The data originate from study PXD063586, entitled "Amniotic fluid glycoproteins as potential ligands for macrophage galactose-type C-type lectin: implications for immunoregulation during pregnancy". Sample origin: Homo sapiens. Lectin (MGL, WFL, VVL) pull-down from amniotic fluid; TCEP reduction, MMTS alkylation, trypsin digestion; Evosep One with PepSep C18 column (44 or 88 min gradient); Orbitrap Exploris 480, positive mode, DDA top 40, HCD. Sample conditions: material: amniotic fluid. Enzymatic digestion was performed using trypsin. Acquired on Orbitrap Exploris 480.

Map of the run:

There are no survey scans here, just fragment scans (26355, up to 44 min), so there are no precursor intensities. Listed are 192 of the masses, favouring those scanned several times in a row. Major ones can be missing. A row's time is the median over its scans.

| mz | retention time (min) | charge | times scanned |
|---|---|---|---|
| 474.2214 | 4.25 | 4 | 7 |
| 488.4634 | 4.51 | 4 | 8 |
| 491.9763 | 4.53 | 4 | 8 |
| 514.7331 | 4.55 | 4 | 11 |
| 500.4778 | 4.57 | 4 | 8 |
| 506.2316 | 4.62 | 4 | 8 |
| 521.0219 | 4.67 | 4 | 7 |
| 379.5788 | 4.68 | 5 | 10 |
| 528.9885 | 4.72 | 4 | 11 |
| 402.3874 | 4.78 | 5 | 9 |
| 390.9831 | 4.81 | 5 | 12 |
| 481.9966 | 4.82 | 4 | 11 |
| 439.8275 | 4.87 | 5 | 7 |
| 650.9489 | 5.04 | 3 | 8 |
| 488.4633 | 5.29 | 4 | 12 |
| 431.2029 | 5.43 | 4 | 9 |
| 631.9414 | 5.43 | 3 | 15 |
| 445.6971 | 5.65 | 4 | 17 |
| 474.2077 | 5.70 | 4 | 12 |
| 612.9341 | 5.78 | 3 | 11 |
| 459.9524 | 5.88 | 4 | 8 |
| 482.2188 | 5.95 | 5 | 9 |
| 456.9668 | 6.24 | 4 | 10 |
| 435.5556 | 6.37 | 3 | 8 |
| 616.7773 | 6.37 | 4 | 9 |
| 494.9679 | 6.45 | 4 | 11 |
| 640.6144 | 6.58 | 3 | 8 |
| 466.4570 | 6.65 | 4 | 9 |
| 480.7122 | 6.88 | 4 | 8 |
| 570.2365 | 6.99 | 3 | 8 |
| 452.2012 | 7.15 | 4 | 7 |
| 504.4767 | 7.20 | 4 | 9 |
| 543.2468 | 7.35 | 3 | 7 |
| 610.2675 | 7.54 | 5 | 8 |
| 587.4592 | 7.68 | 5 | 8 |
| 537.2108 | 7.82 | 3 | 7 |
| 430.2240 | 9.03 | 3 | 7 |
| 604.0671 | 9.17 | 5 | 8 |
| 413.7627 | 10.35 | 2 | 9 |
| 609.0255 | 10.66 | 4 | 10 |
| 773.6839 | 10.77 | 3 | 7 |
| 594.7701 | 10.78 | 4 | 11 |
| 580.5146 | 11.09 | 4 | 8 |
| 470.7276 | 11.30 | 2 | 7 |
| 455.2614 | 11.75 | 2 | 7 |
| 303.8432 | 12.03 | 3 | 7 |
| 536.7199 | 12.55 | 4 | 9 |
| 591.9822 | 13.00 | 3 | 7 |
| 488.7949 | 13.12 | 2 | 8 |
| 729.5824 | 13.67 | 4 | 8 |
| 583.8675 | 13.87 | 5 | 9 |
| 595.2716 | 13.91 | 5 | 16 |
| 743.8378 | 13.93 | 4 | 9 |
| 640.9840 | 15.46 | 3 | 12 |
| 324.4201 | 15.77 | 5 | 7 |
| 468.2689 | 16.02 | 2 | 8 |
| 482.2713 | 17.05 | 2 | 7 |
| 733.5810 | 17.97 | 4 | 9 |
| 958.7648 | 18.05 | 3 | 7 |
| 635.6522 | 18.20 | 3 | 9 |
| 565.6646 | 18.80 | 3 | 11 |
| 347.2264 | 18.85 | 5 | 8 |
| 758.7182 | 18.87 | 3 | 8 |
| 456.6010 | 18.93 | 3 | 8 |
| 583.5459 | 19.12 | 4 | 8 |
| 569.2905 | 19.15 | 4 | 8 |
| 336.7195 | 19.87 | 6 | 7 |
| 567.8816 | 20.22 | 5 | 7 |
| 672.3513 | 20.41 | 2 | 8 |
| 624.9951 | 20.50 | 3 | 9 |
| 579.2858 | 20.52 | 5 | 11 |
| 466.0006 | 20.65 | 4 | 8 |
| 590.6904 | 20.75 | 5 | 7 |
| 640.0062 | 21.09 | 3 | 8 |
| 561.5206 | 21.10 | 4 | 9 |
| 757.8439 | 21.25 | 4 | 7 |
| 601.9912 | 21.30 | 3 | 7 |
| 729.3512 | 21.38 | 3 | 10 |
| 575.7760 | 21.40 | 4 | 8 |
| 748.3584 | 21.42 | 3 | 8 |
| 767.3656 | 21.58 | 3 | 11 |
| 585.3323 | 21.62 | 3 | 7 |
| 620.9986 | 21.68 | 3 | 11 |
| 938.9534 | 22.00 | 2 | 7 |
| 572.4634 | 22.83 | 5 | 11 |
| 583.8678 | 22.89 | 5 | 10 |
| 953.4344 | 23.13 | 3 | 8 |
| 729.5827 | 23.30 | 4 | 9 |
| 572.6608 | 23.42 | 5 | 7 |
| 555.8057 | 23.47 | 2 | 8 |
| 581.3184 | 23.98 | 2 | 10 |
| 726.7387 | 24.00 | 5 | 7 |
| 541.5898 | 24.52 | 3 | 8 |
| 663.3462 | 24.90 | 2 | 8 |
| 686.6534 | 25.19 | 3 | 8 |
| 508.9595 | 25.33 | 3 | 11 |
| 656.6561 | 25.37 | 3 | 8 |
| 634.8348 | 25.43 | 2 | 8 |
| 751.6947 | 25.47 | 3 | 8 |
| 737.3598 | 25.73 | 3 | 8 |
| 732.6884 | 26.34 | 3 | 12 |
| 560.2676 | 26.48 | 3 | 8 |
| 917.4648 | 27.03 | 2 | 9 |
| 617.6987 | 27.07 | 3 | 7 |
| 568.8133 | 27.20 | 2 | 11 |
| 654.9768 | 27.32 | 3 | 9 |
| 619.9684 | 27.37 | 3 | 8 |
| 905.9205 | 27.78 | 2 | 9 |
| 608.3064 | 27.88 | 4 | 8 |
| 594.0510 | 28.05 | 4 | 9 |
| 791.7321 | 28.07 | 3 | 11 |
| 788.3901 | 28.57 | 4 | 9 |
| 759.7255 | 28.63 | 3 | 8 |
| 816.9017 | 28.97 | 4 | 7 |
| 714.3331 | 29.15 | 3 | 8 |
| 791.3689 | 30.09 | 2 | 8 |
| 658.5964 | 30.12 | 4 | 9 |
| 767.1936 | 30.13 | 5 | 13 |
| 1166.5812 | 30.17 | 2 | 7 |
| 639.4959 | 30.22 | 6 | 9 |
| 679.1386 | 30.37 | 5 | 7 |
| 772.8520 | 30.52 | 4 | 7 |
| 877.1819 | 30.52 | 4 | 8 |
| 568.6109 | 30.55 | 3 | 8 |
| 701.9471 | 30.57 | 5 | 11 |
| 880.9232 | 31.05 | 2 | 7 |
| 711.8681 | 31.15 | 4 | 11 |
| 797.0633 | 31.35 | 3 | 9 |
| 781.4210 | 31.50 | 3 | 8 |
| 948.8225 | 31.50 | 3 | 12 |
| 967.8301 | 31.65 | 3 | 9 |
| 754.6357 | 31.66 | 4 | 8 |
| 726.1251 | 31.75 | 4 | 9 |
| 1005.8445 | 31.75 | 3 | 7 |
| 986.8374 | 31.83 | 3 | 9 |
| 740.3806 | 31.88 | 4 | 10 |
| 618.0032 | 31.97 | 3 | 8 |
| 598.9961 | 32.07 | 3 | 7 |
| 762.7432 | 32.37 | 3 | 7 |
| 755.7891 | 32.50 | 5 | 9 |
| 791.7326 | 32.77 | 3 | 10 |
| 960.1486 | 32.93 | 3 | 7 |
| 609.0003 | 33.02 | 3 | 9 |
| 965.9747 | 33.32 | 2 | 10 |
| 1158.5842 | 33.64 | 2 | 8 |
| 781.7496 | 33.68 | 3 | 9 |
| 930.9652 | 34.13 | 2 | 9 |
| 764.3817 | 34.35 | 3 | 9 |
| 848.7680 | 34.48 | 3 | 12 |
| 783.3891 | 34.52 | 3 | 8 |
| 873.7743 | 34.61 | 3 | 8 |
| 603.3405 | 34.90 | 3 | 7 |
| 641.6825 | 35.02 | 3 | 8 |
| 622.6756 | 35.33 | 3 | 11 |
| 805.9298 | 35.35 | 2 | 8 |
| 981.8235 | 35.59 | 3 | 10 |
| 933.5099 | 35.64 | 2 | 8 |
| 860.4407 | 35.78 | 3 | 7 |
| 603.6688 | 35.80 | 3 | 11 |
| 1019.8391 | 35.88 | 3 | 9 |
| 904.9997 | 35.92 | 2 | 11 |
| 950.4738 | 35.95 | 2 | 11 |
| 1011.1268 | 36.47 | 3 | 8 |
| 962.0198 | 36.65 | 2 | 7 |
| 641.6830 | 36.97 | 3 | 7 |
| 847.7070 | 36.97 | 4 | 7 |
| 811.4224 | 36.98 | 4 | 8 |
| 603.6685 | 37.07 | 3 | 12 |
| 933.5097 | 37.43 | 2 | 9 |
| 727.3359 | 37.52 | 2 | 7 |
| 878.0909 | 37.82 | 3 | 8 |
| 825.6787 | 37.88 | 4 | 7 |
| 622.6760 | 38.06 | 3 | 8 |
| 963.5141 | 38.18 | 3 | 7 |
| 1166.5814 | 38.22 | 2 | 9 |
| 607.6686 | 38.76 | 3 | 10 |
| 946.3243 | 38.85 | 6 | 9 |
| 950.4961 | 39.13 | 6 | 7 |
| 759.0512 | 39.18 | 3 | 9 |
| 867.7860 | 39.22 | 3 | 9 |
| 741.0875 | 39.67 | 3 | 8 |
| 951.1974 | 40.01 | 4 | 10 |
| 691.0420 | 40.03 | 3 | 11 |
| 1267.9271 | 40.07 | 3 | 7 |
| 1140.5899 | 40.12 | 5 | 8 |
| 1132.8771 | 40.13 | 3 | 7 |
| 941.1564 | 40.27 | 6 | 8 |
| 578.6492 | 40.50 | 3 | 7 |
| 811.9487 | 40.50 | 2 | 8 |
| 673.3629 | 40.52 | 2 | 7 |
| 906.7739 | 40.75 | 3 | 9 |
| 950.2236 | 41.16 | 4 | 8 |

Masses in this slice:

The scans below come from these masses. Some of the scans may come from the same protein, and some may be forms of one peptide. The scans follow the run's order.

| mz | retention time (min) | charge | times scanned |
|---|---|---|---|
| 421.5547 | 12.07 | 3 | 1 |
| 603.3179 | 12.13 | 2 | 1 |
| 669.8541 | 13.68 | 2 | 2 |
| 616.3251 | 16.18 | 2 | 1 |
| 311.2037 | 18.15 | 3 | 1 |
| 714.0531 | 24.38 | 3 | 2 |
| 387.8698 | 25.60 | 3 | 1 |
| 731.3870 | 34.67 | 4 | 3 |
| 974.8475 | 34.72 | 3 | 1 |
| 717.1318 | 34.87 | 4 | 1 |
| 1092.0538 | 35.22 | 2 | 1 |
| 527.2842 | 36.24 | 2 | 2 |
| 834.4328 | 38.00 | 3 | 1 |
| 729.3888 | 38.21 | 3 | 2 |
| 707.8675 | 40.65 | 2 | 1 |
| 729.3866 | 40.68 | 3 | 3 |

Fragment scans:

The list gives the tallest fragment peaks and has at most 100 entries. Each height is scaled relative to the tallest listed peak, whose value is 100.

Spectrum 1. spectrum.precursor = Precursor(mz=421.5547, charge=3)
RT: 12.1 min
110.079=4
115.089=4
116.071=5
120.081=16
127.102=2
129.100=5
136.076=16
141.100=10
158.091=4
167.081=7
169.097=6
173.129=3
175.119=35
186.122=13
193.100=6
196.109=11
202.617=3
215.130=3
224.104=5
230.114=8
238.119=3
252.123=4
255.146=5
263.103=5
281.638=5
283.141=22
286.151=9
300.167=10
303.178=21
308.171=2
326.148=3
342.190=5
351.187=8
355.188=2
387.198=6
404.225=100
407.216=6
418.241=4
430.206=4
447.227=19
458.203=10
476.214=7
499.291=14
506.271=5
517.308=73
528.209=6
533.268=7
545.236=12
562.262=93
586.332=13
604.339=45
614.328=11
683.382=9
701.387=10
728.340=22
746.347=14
Assigned peaks:
y1 +R	175.119
y2 +Q	303.178
y3 +T	404.225
y3^2+	202.617
y4 +L	517.308
y5 +S	604.339
y6 +P	701.387
b2 +[Carbamidomethyl]-NK	300.167
b4 +FD	562.262
b4^2+	281.638
b6 +PS	746.347
y1-NH3	158.091
y2-NH3	286.151
y3-NH3	387.198
y5-H2O	586.332
y6-H2O	683.382
b2-NH3	283.141
b3-NH3	430.206
b4-NH3	545.236
b6-H2O	728.340
internal-TQ	230.114
internal-FD	263.103
Imm-F	120.081
What it could be:
* [Carbamidomethyl]-NKFDPSLTQR | 0.65
* NK[Carbamidomethyl]FDPSLTQR | 0.10
Protein: Alpha-2-antiplasmin (SERPINF2, P08697), if the peptide is right

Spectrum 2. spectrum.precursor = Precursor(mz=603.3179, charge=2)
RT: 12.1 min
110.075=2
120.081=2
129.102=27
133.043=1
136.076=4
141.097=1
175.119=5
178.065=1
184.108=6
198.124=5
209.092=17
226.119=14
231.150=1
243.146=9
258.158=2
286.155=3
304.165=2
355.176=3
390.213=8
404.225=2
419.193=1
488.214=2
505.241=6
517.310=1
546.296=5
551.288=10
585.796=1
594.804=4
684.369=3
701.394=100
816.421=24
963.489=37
Assigned peaks:
y1 +R	175.119
y3 +TQ	404.225
y4 +L	517.310
y6 +PS	701.394
y7 +D	816.421
y8 +F	963.489
y9^2+ +K	546.296
b2 +NK	243.146
b3 +F	390.213
b4 +D	505.241
y6-NH3	684.369
b2-NH3	226.119
b4-NH3	488.214
prec-NH3^2+	594.804
Imm-F	120.081
What it could be:
* NKFDPSLTQR | 0.99
Protein: Alpha-2-antiplasmin (SERPINF2, P08697)

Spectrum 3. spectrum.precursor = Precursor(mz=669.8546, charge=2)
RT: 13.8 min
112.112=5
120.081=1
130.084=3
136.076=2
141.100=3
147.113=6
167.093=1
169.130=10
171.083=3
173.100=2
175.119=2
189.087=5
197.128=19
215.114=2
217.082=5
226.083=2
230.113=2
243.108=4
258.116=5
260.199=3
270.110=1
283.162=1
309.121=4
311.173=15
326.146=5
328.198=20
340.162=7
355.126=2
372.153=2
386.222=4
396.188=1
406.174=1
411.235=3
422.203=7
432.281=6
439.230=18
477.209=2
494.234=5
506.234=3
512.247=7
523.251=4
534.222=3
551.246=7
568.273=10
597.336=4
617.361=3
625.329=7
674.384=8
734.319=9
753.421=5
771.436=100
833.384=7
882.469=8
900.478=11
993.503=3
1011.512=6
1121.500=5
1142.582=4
Assigned peaks:
y1 +K	147.113
y2 +L	260.199
y4 +TA	432.281
y6 +GQ	617.361
y7 +G	674.384
y8 +P	771.436
y8^2+	386.222
y9 +E	900.478
y11 +NQ	1142.582
b2 +[Delta:H(2)C(2)]-LG	197.128
b3 +N	311.173
b4 +Q	439.230
b5 +E	568.273
y1-NH3	130.084
y8-H2O	753.421
y9-H2O	882.469
y10-NH3	1011.512
b4-NH3	422.203
b5-NH3	551.246
a1	112.112
a4	411.235
internal-NQ-CO	215.114
internal-QT	230.113
internal-NQ	243.108
internal-PGGQ	340.162
internal-NQE	372.153
internal-PGGQTA	512.247
What it could be:
* [Delta:H(2)C(2)]-LGNQEPGGQTALK | 0.85
Protein: Alpha-2-antiplasmin (SERPINF2, P08697)

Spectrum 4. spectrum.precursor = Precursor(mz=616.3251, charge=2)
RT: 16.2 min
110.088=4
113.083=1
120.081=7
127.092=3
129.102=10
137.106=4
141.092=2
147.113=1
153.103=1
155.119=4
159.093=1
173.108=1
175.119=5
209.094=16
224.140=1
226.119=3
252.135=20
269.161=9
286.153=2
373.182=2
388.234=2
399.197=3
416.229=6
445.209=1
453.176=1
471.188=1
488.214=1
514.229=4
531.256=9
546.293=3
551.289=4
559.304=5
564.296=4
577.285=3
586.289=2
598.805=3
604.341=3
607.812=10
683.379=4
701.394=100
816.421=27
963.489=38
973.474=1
Against scan 2, this peptide measures about 26.01 Da heavier. Recurring here: scan 2's y1, y6, y7, y8 and y9^2+. Shifted by that mass: scan 2's b2 to 269.161, b3 to 416.229, b4 to 531.256.
Assigned peaks:
y1 +R	175.119
y5	604.341
y6 +P	701.394
y7 +D	816.421
y8 +F	963.489
y9^2+ +K	546.293
b2 +[Delta:H(2)C(2)]-NK	269.161
b3 +F	416.229
b4 +D	531.256
y2-NH3	286.153
y6-H2O	683.379
b2-NH3	252.135
b4-NH3	514.229
a3	388.234
prec-NH3^2+	607.812
Imm-F	120.081
What it could be:
* [Delta:H(2)C(2)]-NKFDPSLTQR | 0.85
Protein: Alpha-2-antiplasmin (SERPINF2, P08697)

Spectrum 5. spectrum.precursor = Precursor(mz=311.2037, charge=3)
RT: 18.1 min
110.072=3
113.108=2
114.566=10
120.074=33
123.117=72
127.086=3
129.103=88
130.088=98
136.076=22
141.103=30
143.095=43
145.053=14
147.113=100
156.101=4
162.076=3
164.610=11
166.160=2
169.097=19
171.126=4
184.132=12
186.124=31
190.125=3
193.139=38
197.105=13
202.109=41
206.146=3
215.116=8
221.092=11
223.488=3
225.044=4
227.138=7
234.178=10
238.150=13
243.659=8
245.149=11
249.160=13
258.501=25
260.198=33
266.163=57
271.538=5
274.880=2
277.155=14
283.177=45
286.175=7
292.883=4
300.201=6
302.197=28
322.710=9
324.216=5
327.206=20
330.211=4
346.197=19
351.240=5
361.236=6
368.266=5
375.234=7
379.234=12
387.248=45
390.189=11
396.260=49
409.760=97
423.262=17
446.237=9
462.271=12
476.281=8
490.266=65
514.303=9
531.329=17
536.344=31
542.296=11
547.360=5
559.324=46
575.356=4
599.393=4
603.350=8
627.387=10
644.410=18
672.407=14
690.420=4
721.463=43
Assigned peaks:
y1 +K	147.113
y2 +L	260.198
y3 +Y	423.262
y4 +L	536.344
y5 +K[Carbamidomethyl]	721.463
y5^2+	361.236
y6^2+ +P	409.760
b3 +LPK[Carbamidomethyl]	396.260
b5 +LY	672.407
y1-H2O	129.103
y1-NH3	130.088
b3-NH3	379.234
a3	368.266
a5	644.410
internal-K[Carbamidomethyl]LY	462.271
internal-PK[Carbamidomethyl]LY	559.324
internal-K[Carbamidomethyl]LYL	575.356
Imm-Y	136.076
What it could be:
* LPK[Carbamidomethyl]LYLK | 0.90
Protein: Alpha-2-antiplasmin (SERPINF2, P08697)

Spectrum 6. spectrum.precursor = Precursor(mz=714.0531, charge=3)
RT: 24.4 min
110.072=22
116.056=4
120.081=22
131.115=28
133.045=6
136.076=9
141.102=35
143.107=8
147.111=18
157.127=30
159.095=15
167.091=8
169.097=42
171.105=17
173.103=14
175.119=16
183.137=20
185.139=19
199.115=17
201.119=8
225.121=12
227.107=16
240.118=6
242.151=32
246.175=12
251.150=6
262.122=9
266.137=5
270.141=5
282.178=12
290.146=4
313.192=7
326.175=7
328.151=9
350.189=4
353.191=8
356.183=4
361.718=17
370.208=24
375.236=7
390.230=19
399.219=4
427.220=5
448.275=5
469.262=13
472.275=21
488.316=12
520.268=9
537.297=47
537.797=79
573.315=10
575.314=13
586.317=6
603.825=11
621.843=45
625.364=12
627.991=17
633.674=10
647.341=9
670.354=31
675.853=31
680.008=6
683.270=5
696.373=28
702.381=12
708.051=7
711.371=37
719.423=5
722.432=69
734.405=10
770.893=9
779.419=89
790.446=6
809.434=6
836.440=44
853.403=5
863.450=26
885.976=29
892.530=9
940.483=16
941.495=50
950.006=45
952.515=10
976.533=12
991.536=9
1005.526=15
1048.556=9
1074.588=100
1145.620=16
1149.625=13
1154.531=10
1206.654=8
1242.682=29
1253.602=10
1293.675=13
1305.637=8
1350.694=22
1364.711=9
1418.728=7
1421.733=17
Assigned peaks: -
What it could be: unidentified

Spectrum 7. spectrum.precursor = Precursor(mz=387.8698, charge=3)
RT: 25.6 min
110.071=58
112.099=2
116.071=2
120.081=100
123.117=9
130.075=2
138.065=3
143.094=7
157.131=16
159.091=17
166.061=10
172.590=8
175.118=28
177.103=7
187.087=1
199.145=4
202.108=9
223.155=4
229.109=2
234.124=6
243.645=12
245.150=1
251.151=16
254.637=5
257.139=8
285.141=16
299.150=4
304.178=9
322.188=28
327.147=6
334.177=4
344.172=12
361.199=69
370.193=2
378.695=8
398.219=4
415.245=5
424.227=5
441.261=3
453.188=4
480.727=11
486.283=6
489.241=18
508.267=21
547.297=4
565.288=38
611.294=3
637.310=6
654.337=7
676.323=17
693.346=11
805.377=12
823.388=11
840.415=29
Assigned peaks:
y1 +R	175.118
y2 +W	361.199
y3 +F	508.267
y3^2+	254.637
y4 +G	565.288
y5 +Q	693.346
y6 +F	840.415
y7^2+ +H	489.241
b3 +AIH	322.188
b6 +FQG	654.337
y2-NH3	344.172
y2-NH3^2+	172.590
y5-NH3	676.323
y6-NH3	823.388
y7-NH3^2+	480.727
b3-H2O	304.178
b6-NH3	637.310
a2	157.131
internal-IH-CO	223.155
internal-IH	251.151
internal-IHF	398.219
Imm-H	110.071
Imm-F	120.081
Imm-W	159.091
What it could be:
* AIHFQGFWR | 0.99
Protein: Alpha-2-antiplasmin (SERPINF2, P08697)

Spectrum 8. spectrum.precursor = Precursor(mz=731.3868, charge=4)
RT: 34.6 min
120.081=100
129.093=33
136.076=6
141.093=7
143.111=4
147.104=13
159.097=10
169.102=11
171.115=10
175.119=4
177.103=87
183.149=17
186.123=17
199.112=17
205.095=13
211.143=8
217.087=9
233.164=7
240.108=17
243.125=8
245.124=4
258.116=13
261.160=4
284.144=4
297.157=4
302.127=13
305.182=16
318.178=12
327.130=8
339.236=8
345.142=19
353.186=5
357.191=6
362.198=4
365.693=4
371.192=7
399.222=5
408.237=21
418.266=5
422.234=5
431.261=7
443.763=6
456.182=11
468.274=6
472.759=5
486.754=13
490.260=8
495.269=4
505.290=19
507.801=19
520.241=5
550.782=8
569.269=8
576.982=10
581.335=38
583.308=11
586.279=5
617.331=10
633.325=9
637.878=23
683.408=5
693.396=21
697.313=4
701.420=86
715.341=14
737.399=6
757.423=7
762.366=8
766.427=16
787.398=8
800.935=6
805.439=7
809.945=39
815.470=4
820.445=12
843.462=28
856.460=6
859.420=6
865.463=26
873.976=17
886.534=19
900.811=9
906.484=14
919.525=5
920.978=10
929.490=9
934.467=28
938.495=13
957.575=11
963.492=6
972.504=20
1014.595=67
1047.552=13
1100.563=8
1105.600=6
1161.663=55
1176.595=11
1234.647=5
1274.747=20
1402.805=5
Assigned peaks:
y3 +TGK	305.182
y4 +L	418.266
y7 +PVS	701.420
y8 +K[Carbamidomethyl]	886.534
y9 +A	957.575
y10 +G	1014.595
y10^2+	507.801
y11 +F	1161.663
y11^2+	581.335
y12 +L	1274.747
y12^2+	637.878
y13 +Q	1402.805
y13^3+	468.274
y14^2+ +E	766.427
y15^2+ +S	809.945
y16^2+ +Q	873.976
y17^2+ +E	938.495
b2 +GF	205.095
b7	787.398
b8 +F	934.467
b9 +L	1047.552
b10 +E	1176.595
y2-H2O	186.123
y7-H2O	683.408
y13-NH3^2+	693.396
y14-H2O^2+	757.423
y15-H2O^2+	800.935
y16-NH3^2+	865.463
y17-H2O^2+	929.490
a2	177.103
internal-PI-CO	183.149
internal-PI	211.143
internal-FL-CO	233.164
internal-FL	261.160
internal-EQS-H2O	327.130
internal-EQS	345.142
internal-LEQ	371.192
internal-KEDF	520.241
internal-PIKED	583.308
Imm-F	120.081
What it could be:
* GFPIKEDFLEQSEQLFGAK[Carbamidomethyl]PVSLTGK | 0.90
Protein: Alpha-2-antiplasmin (SERPINF2, P08697)

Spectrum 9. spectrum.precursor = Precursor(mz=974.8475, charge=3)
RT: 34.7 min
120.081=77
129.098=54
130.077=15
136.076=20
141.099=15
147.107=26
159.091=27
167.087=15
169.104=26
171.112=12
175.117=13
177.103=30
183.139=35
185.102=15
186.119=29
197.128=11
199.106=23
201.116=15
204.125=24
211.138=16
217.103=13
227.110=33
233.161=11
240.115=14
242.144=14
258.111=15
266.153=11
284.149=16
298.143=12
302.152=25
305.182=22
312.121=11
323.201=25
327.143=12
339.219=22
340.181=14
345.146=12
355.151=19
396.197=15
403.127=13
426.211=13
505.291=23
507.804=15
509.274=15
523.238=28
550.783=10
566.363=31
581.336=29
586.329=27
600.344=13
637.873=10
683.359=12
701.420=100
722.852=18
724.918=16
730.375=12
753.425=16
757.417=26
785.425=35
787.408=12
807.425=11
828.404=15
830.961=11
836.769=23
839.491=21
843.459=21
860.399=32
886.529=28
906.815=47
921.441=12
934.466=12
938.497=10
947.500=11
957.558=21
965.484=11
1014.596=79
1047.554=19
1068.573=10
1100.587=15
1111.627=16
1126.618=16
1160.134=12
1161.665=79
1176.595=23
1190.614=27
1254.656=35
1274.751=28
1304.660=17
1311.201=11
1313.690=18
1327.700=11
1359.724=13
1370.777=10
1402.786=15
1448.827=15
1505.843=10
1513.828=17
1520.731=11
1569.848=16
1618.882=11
Same neutral mass as scan 8, in a different charge state and at about the same time. The peaks in common include scan 8's y8, y10, y10^2+, y11, y11^2+, y12, y12^2+ and y17^2+.
Assigned peaks:
y3 +TGK	305.182
y7	701.420
y8 +K[Carbamidomethyl]	886.529
y10 +GA	1014.596
y10^2+	507.804
y11 +F	1161.665
y11^2+	581.336
y12 +L	1274.751
y12^2+	637.873
y15 +SEQ	1618.882
y17^2+ +EQ	938.497
y19^2+ +FL	1068.573
y21^2+ +ED	1190.614
y22^2+ +K	1254.656
y23^2+ +I	1311.201
y24^2+ +P	1359.724
y24^3+	906.815
b3 +GFP	302.152
b7	787.408
b8 +F	934.466
b9 +L	1047.554
b10 +E	1176.595
b11 +Q	1304.660
b13 +SE	1520.731
y14-H2O	1513.828
y14-H2O^2+	757.417
a2	177.103
internal-PIKEDF	730.375
Imm-F	120.081
What it could be:
* GFPIKEDFLEQSEQLFGAK[Carbamidomethyl]PVSLTGK | 0.90
Protein: Alpha-2-antiplasmin (SERPINF2, P08697)

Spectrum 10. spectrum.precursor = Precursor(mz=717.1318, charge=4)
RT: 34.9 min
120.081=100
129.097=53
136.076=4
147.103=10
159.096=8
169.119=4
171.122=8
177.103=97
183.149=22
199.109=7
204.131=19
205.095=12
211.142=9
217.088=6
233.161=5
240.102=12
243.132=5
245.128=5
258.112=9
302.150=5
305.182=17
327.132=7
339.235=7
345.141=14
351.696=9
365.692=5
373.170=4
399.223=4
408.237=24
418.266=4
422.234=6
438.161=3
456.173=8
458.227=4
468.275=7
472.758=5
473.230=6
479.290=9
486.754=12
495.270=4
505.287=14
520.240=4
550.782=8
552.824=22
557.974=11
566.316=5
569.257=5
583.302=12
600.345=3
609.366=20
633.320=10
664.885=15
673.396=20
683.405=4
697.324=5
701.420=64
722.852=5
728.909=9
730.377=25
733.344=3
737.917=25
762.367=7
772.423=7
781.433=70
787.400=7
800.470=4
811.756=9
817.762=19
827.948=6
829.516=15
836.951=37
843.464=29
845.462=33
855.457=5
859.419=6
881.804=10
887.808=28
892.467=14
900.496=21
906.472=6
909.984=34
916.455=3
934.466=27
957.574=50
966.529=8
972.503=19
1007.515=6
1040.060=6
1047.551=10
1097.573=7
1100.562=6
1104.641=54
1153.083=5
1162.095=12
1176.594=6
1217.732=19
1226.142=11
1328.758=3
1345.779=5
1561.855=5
Against scan 8, this peptide measures about 57.02 Da lighter. Shared peaks include that scan's b2, b7, b8, b9, b10, y3, y4 and y7. Moved by the same mass, divided by the ion's charge: that scan's y8 to 829.516, y10 to 957.574, y10^2+ to 479.290, y11 to 1104.641, y11^2+ to 552.824.
Assigned peaks:
y3 +TGK	305.182
y4 +L	418.266
y7 +PVS	701.420
y8 +K	829.516
y10 +GA	957.574
y10^2+	479.290
y11 +F	1104.641
y11^2+	552.824
y12 +L	1217.732
y12^2+	609.366
y13 +Q	1345.779
y13^2+	673.396
y14^2+ +E	737.917
y15 +S	1561.855
y15^2+	781.433
y16^2+ +Q	845.462
y17^2+ +E	909.984
y18^2+ +L	966.529
y19^2+ +F	1040.060
y20^2+ +D	1097.573
y21^2+ +E	1162.095
y22^2+ +K	1226.142
y22^3+	817.762
y23^3+ +I	855.457
y24^3+ +P	887.808
b2 +GF	205.095
b3 +P	302.150
b7	787.400
b8 +F	934.466
b9 +L	1047.551
b10 +E	1176.594
y7-H2O	683.405
y13-NH3	1328.758
y13-NH3^2+	664.885
y14-H2O^2+	728.909
y15-H2O^2+	772.423
y16-NH3^2+	836.951
y21-H2O^2+	1153.083
b8-H2O	916.455
a2	177.103
a8	906.472
internal-PI-CO	183.149
internal-PI	211.142
internal-LE	243.132
internal-FP	245.128
internal-EQS-H2O	327.132
internal-EQS	345.141
internal-KED	373.170
internal-LEQS	458.227
internal-KEDF	520.240
internal-PIKEDF	730.377
Imm-F	120.081
What it could be:
* GFPIKEDFLEQSEQLFGAKPVSLTGK | 0.99
Protein: Alpha-2-antiplasmin (SERPINF2, P08697)

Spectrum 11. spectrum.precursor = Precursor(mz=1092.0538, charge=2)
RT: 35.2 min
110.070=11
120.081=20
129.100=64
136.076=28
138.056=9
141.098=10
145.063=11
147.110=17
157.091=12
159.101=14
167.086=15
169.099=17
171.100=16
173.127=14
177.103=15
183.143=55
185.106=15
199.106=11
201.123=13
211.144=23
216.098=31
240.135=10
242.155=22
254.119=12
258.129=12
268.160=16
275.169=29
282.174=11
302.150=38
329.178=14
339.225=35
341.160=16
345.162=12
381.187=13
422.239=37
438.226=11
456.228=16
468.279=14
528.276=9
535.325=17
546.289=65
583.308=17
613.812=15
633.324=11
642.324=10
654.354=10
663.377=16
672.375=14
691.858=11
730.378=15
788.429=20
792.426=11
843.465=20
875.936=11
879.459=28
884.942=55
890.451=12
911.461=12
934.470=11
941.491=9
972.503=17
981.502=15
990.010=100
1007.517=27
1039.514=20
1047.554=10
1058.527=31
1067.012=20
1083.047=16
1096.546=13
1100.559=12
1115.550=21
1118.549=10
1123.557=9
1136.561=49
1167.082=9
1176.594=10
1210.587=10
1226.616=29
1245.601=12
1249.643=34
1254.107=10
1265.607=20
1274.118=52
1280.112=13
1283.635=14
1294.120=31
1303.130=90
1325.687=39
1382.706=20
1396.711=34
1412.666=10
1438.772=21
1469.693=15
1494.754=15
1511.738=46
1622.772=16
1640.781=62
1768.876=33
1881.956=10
Relative to scan 10, this peptide measures about 682.41 Da lighter. Recurring here: that scan's b3, b8, b9 and b10. Moved by the same mass: scan 10's y10 to 275.169 (y3 here), y11 to 422.239 (y4 here), y12 to 535.325 (y5 here), y13 to 663.377 (y6 here), y15 to 879.459 (y8 here).
Assigned peaks:
y3 +GAK	275.169
y4 +F	422.239
y5 +L	535.325
y6 +Q	663.377
y7 +E	792.426
y8 +S	879.459
y9 +Q	1007.517
y10 +E	1136.561
y11 +L	1249.643
y12 +F	1396.711
y13 +D	1511.738
y14 +E	1640.781
y15 +K	1768.876
y15^2+	884.942
y16 +I	1881.956
y16^2+	941.491
y17^2+ +P	990.010
b3 +GFP	302.150
b6 +IKE	672.375
b8 +DF	934.470
b9 +L	1047.554
b10 +E	1176.594
y2-NH3	201.123
y10-H2O	1118.549
y14-H2O	1622.772
y15-H2O^2+	875.936
y17-NH3^2+	981.502
b6-H2O	654.354
a2	177.103
prec-H2O^2+	1083.047
internal-PIKE	468.279
internal-PIKED	583.308
internal-PIKEDF	730.378
Imm-F	120.081
What it could be:
* GFPIKEDFLEQSEQLFGAK | 0.99
Protein: Alpha-2-antiplasmin (SERPINF2, P08697)

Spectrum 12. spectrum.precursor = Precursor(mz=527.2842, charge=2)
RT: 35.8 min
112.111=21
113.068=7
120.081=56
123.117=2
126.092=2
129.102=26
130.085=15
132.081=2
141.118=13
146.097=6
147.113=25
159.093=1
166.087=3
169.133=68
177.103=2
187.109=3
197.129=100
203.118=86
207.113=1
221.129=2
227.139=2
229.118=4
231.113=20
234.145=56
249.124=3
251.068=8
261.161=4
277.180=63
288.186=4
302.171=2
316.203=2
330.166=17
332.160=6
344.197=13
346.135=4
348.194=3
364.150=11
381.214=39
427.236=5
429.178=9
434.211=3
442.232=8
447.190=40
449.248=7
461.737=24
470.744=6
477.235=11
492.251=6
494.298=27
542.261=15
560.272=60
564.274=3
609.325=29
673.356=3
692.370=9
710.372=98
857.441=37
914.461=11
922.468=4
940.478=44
Assigned peaks:
y1 +K	147.113
y2 +S	234.145
y3 +F	381.214
y4 +L	494.298
y5 +D	609.325
y6 +T	710.372
y7 +F	857.441
y8 +G	914.461
b2 +[Delta:H(2)C(2)]-LG	197.129
b3 +F	344.197
b5 +TD	560.272
b6 +L	673.356
y1-H2O	129.102
y1-NH3	130.085
b4-H2O	427.236
b5-H2O	542.261
a1	112.111
a2	169.133
a3	316.203
internal-FT-CO	221.129
internal-DL	229.118
internal-FT-H2O	231.113
internal-FT	249.124
internal-LF	261.161
internal-TDL	330.166
internal-LFS	348.194
internal-FTD	364.150
internal-FTDL	477.235
Imm-F	120.081
What it could be:
* [Delta:H(2)C(2)]-LGFTDLFSK | 0.70
Protein: Kallistatin (SERPINA4, P29622), if the peptide is right

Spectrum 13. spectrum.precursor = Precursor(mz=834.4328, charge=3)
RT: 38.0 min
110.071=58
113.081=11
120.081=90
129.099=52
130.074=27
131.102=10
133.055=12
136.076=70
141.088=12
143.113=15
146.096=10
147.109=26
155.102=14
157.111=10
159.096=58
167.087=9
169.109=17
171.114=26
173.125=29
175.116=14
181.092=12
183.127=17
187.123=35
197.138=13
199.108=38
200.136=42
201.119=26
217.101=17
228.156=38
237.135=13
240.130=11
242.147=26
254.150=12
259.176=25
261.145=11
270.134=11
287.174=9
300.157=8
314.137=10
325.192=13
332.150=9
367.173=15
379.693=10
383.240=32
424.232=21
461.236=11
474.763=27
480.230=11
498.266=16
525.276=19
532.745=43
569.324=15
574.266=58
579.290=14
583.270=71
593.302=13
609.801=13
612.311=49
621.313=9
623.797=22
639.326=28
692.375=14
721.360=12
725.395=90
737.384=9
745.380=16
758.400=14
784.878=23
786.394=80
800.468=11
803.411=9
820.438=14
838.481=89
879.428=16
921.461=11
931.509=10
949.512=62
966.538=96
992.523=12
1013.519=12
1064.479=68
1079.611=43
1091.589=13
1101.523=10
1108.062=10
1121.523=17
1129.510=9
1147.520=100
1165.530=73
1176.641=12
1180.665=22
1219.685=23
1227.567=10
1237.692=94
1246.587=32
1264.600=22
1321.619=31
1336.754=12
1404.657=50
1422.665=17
Assigned peaks:
y3 +HVK	383.240
y4 +D	498.266
y5 +N	612.311
y6 +I	725.395
y7 +L	838.481
y8 +Q	966.538
y9 +I	1079.611
y10 +T	1180.665
y11 +G	1237.692
y12 +V	1336.754
y19^2+	1108.062
b2 +[Delta:H(2)C(2)]-LF	287.174
b3 +H	424.232
b4 +T	525.276
b5 +N	639.326
b6 +F	786.394
b8 +YD	1064.479
b8^2+	532.745
b9 +T	1165.530
b9^2+	583.270
b10 +V	1264.600
b11 +G	1321.619
b12 +T	1422.665
y8-NH3	949.512
y8-H2O^2+	474.763
y11-H2O	1219.685
b5-H2O	621.313
b9-H2O	1147.520
b9-H2O^2+	574.266
b10-H2O	1246.587
b10-H2O^2+	623.797
b12-H2O	1404.657
a6	758.400
internal-HV	237.135
Imm-H	110.071
Imm-F	120.081
Imm-Y	136.076
What it could be:
* [Delta:H(2)C(2)]-LFHTNFYDTVGTIQLINDHVK | 0.50
Protein: Kallistatin (SERPINA4, P29622), if the peptide is right

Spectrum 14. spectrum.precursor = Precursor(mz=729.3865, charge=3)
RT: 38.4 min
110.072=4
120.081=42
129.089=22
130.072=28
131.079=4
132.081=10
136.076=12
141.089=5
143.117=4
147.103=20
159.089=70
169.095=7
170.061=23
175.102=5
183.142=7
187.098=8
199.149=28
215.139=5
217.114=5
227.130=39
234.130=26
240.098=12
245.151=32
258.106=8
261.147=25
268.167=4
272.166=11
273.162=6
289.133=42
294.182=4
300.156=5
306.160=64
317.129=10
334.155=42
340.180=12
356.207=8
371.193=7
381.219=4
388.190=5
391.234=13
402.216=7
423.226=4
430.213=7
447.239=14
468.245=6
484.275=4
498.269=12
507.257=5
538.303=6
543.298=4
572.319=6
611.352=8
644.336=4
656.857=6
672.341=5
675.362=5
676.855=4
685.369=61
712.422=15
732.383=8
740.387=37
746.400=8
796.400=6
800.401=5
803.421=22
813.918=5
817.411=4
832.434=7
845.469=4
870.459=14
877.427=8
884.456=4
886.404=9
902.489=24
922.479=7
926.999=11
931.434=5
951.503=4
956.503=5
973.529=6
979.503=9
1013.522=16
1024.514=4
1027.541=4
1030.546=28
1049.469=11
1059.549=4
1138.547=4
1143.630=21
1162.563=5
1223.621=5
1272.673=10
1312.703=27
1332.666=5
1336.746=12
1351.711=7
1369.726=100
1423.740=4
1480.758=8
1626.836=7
Assigned peaks:
y2 +FK	294.182
y3 +P	391.234
y4 +F	538.303
y5 +H[Carbamidomethyl]	732.383
y6 +A	803.421
y6^2+	402.216
y7 +V	902.489
y8 +Q	1030.546
y9 +I	1143.630
y9^2+	572.319
y10 +E	1272.673
y11 +P	1369.726
y11^2+	685.369
y13 +EQ	1626.836
y13^2+	813.918
y14^2+ +L	870.459
y15^2+ +L	926.999
b2 +WF	334.155
b3 +L	447.239
y8-NH3	1013.522
y11-H2O	1351.711
y11-NH3^2+	676.855
y12-NH3	1480.758
y12-H2O^2+	740.387
b6-NH3	800.401
a2	306.160
internal-LEQ	371.193
internal-LEQP	468.245
internal-LLEQ	484.275
Imm-H	110.072
Imm-F	120.081
Imm-W	159.089
What it could be:
* WFLLEQPEIQVAH[Carbamidomethyl]FPFK | 0.75
Protein: Alpha-2-antiplasmin (SERPINF2, P08697), if the peptide is right

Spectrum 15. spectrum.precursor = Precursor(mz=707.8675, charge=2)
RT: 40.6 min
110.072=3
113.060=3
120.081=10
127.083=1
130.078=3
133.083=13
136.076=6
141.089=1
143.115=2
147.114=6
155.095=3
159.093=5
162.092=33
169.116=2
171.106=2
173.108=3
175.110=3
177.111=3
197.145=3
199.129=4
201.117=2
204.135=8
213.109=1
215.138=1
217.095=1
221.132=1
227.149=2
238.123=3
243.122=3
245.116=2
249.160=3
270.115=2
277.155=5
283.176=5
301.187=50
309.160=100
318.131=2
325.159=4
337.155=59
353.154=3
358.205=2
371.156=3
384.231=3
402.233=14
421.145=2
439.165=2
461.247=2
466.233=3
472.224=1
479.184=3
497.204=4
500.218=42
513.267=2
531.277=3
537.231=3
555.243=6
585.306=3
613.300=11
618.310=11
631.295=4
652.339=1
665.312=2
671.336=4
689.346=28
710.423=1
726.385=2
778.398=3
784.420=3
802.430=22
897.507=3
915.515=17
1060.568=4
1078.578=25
Assigned peaks:
y1 +K	147.114
y2 +G	204.135
y3 +P	301.187
y4 +T	402.233
y5 +E	531.277
y6 +S	618.310
y7 +A	689.346
y8 +I	802.430
y9 +L	915.515
y10 +Y	1078.578
b2 +[Delta:H(2)C(2)]-FY	337.155
b3 +Y	500.218
b4 +L	613.300
b5 +I	726.385
y3-H2O	283.176
y5-H2O	513.267
y7-H2O	671.336
y8-H2O	784.420
y9-H2O	897.507
y10-H2O	1060.568
a2	309.160
a3	472.224
a4	585.306
internal-YL-CO	249.160
internal-YL	277.155
internal-SET	318.131
Imm-F	120.081
Imm-Y	136.076
What it could be:
* [Delta:H(2)C(2)]-FYYLIASETPGK | 0.85
Protein: Kallistatin (SERPINA4, P29622)

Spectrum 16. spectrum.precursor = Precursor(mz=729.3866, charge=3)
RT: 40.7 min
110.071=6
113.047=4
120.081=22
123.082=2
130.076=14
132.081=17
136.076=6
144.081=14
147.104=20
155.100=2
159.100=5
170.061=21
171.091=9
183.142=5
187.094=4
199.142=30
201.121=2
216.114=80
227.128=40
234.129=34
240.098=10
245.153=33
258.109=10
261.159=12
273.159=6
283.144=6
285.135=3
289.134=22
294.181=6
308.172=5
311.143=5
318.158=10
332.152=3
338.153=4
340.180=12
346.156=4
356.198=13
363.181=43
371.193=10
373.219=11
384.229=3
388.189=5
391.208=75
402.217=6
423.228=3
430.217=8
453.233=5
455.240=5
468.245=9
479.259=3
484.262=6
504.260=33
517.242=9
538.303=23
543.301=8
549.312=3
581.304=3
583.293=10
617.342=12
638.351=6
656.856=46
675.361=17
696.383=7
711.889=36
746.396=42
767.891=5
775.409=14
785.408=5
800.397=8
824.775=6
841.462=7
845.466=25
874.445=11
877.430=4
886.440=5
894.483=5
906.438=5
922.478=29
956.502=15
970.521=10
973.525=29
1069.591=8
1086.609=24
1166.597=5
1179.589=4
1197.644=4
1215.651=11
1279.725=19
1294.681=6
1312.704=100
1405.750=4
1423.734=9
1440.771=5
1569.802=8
Assigned peaks:
y2 +FK	294.181
y4 +FP	538.303
y5 +H	675.361
y7 +VA	845.466
y8 +Q	973.525
y9 +I	1086.609
y10 +E	1215.651
y11 +P	1312.704
y11^2+	656.856
y13 +EQ	1569.802
y13^2+	785.408
b3 +[Carbamidomethyl]-WFL	504.260
b4 +L	617.342
b6 +EQ	874.445
y8-NH3	956.502
y9-NH3	1069.591
y10-H2O	1197.644
b11-NH3	1423.734
a1	216.114
a2	363.181
internal-EQ-H2O	240.098
internal-EQ	258.109
internal-FL	261.159
internal-HF	285.135
internal-VAH	308.172
internal-LEQ	371.193
internal-VAHF	455.240
internal-LEQP	468.245
internal-PEIQVA	638.351
Imm-H	110.071
Imm-F	120.081
What it could be:
* [Carbamidomethyl]-WFLLEQPEIQVAHFPFK | 0.75
Protein: Alpha-2-antiplasmin (SERPINF2, P08697), if the peptide is right

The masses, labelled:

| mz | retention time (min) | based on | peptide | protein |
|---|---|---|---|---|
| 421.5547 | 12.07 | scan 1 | [Carbamidomethyl]-NKFDPSLTQR (uncertain) | SERPINF2, if the peptide is right |
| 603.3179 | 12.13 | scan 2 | NKFDPSLTQR | SERPINF2 |
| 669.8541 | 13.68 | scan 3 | [Delta:H(2)C(2)]-LGNQEPGGQTALK | SERPINF2 |
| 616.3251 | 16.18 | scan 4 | [Delta:H(2)C(2)]-NKFDPSLTQR | SERPINF2 |
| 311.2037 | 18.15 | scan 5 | LPK[Carbamidomethyl]LYLK | SERPINF2 |
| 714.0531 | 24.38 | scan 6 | not assigned | - |
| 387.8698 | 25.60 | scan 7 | AIHFQGFWR | SERPINF2 |
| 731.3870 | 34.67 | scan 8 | GFPIKEDFLEQSEQLFGAK[Carbamidomethyl]PVSLTGK | SERPINF2 |
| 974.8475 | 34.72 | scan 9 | GFPIKEDFLEQSEQLFGAK[Carbamidomethyl]PVSLTGK | SERPINF2 |
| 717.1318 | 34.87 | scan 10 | GFPIKEDFLEQSEQLFGAKPVSLTGK | SERPINF2 |
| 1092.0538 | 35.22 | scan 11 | GFPIKEDFLEQSEQLFGAK | SERPINF2 |
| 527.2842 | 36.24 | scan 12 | [Delta:H(2)C(2)]-LGFTDLFSK (uncertain) | SERPINA4, if the peptide is right |
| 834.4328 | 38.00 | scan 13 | [Delta:H(2)C(2)]-LFHTNFYDTVGTIQLINDHVK (uncertain) | SERPINA4, if the peptide is right |
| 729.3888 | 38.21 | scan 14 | WFLLEQPEIQVAH[Carbamidomethyl]FPFK (uncertain) | SERPINF2, if the peptide is right |
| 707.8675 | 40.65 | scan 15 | [Delta:H(2)C(2)]-FYYLIASETPGK | SERPINA4 |
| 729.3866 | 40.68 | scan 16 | [Carbamidomethyl]-WFLLEQPEIQVAHFPFK (uncertain) | SERPINF2, if the peptide is right |

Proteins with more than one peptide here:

- Scans 2, 3, 4, 5, 7, 8, 9, 10 and 11: 6 peptides of Alpha-2-antiplasmin (SERPINF2, P08697). These scans cover residues 52-64, 171-196, 234-252 and 336-342 of its 491 residues. Scans 1, 14 and 16 may belong here too.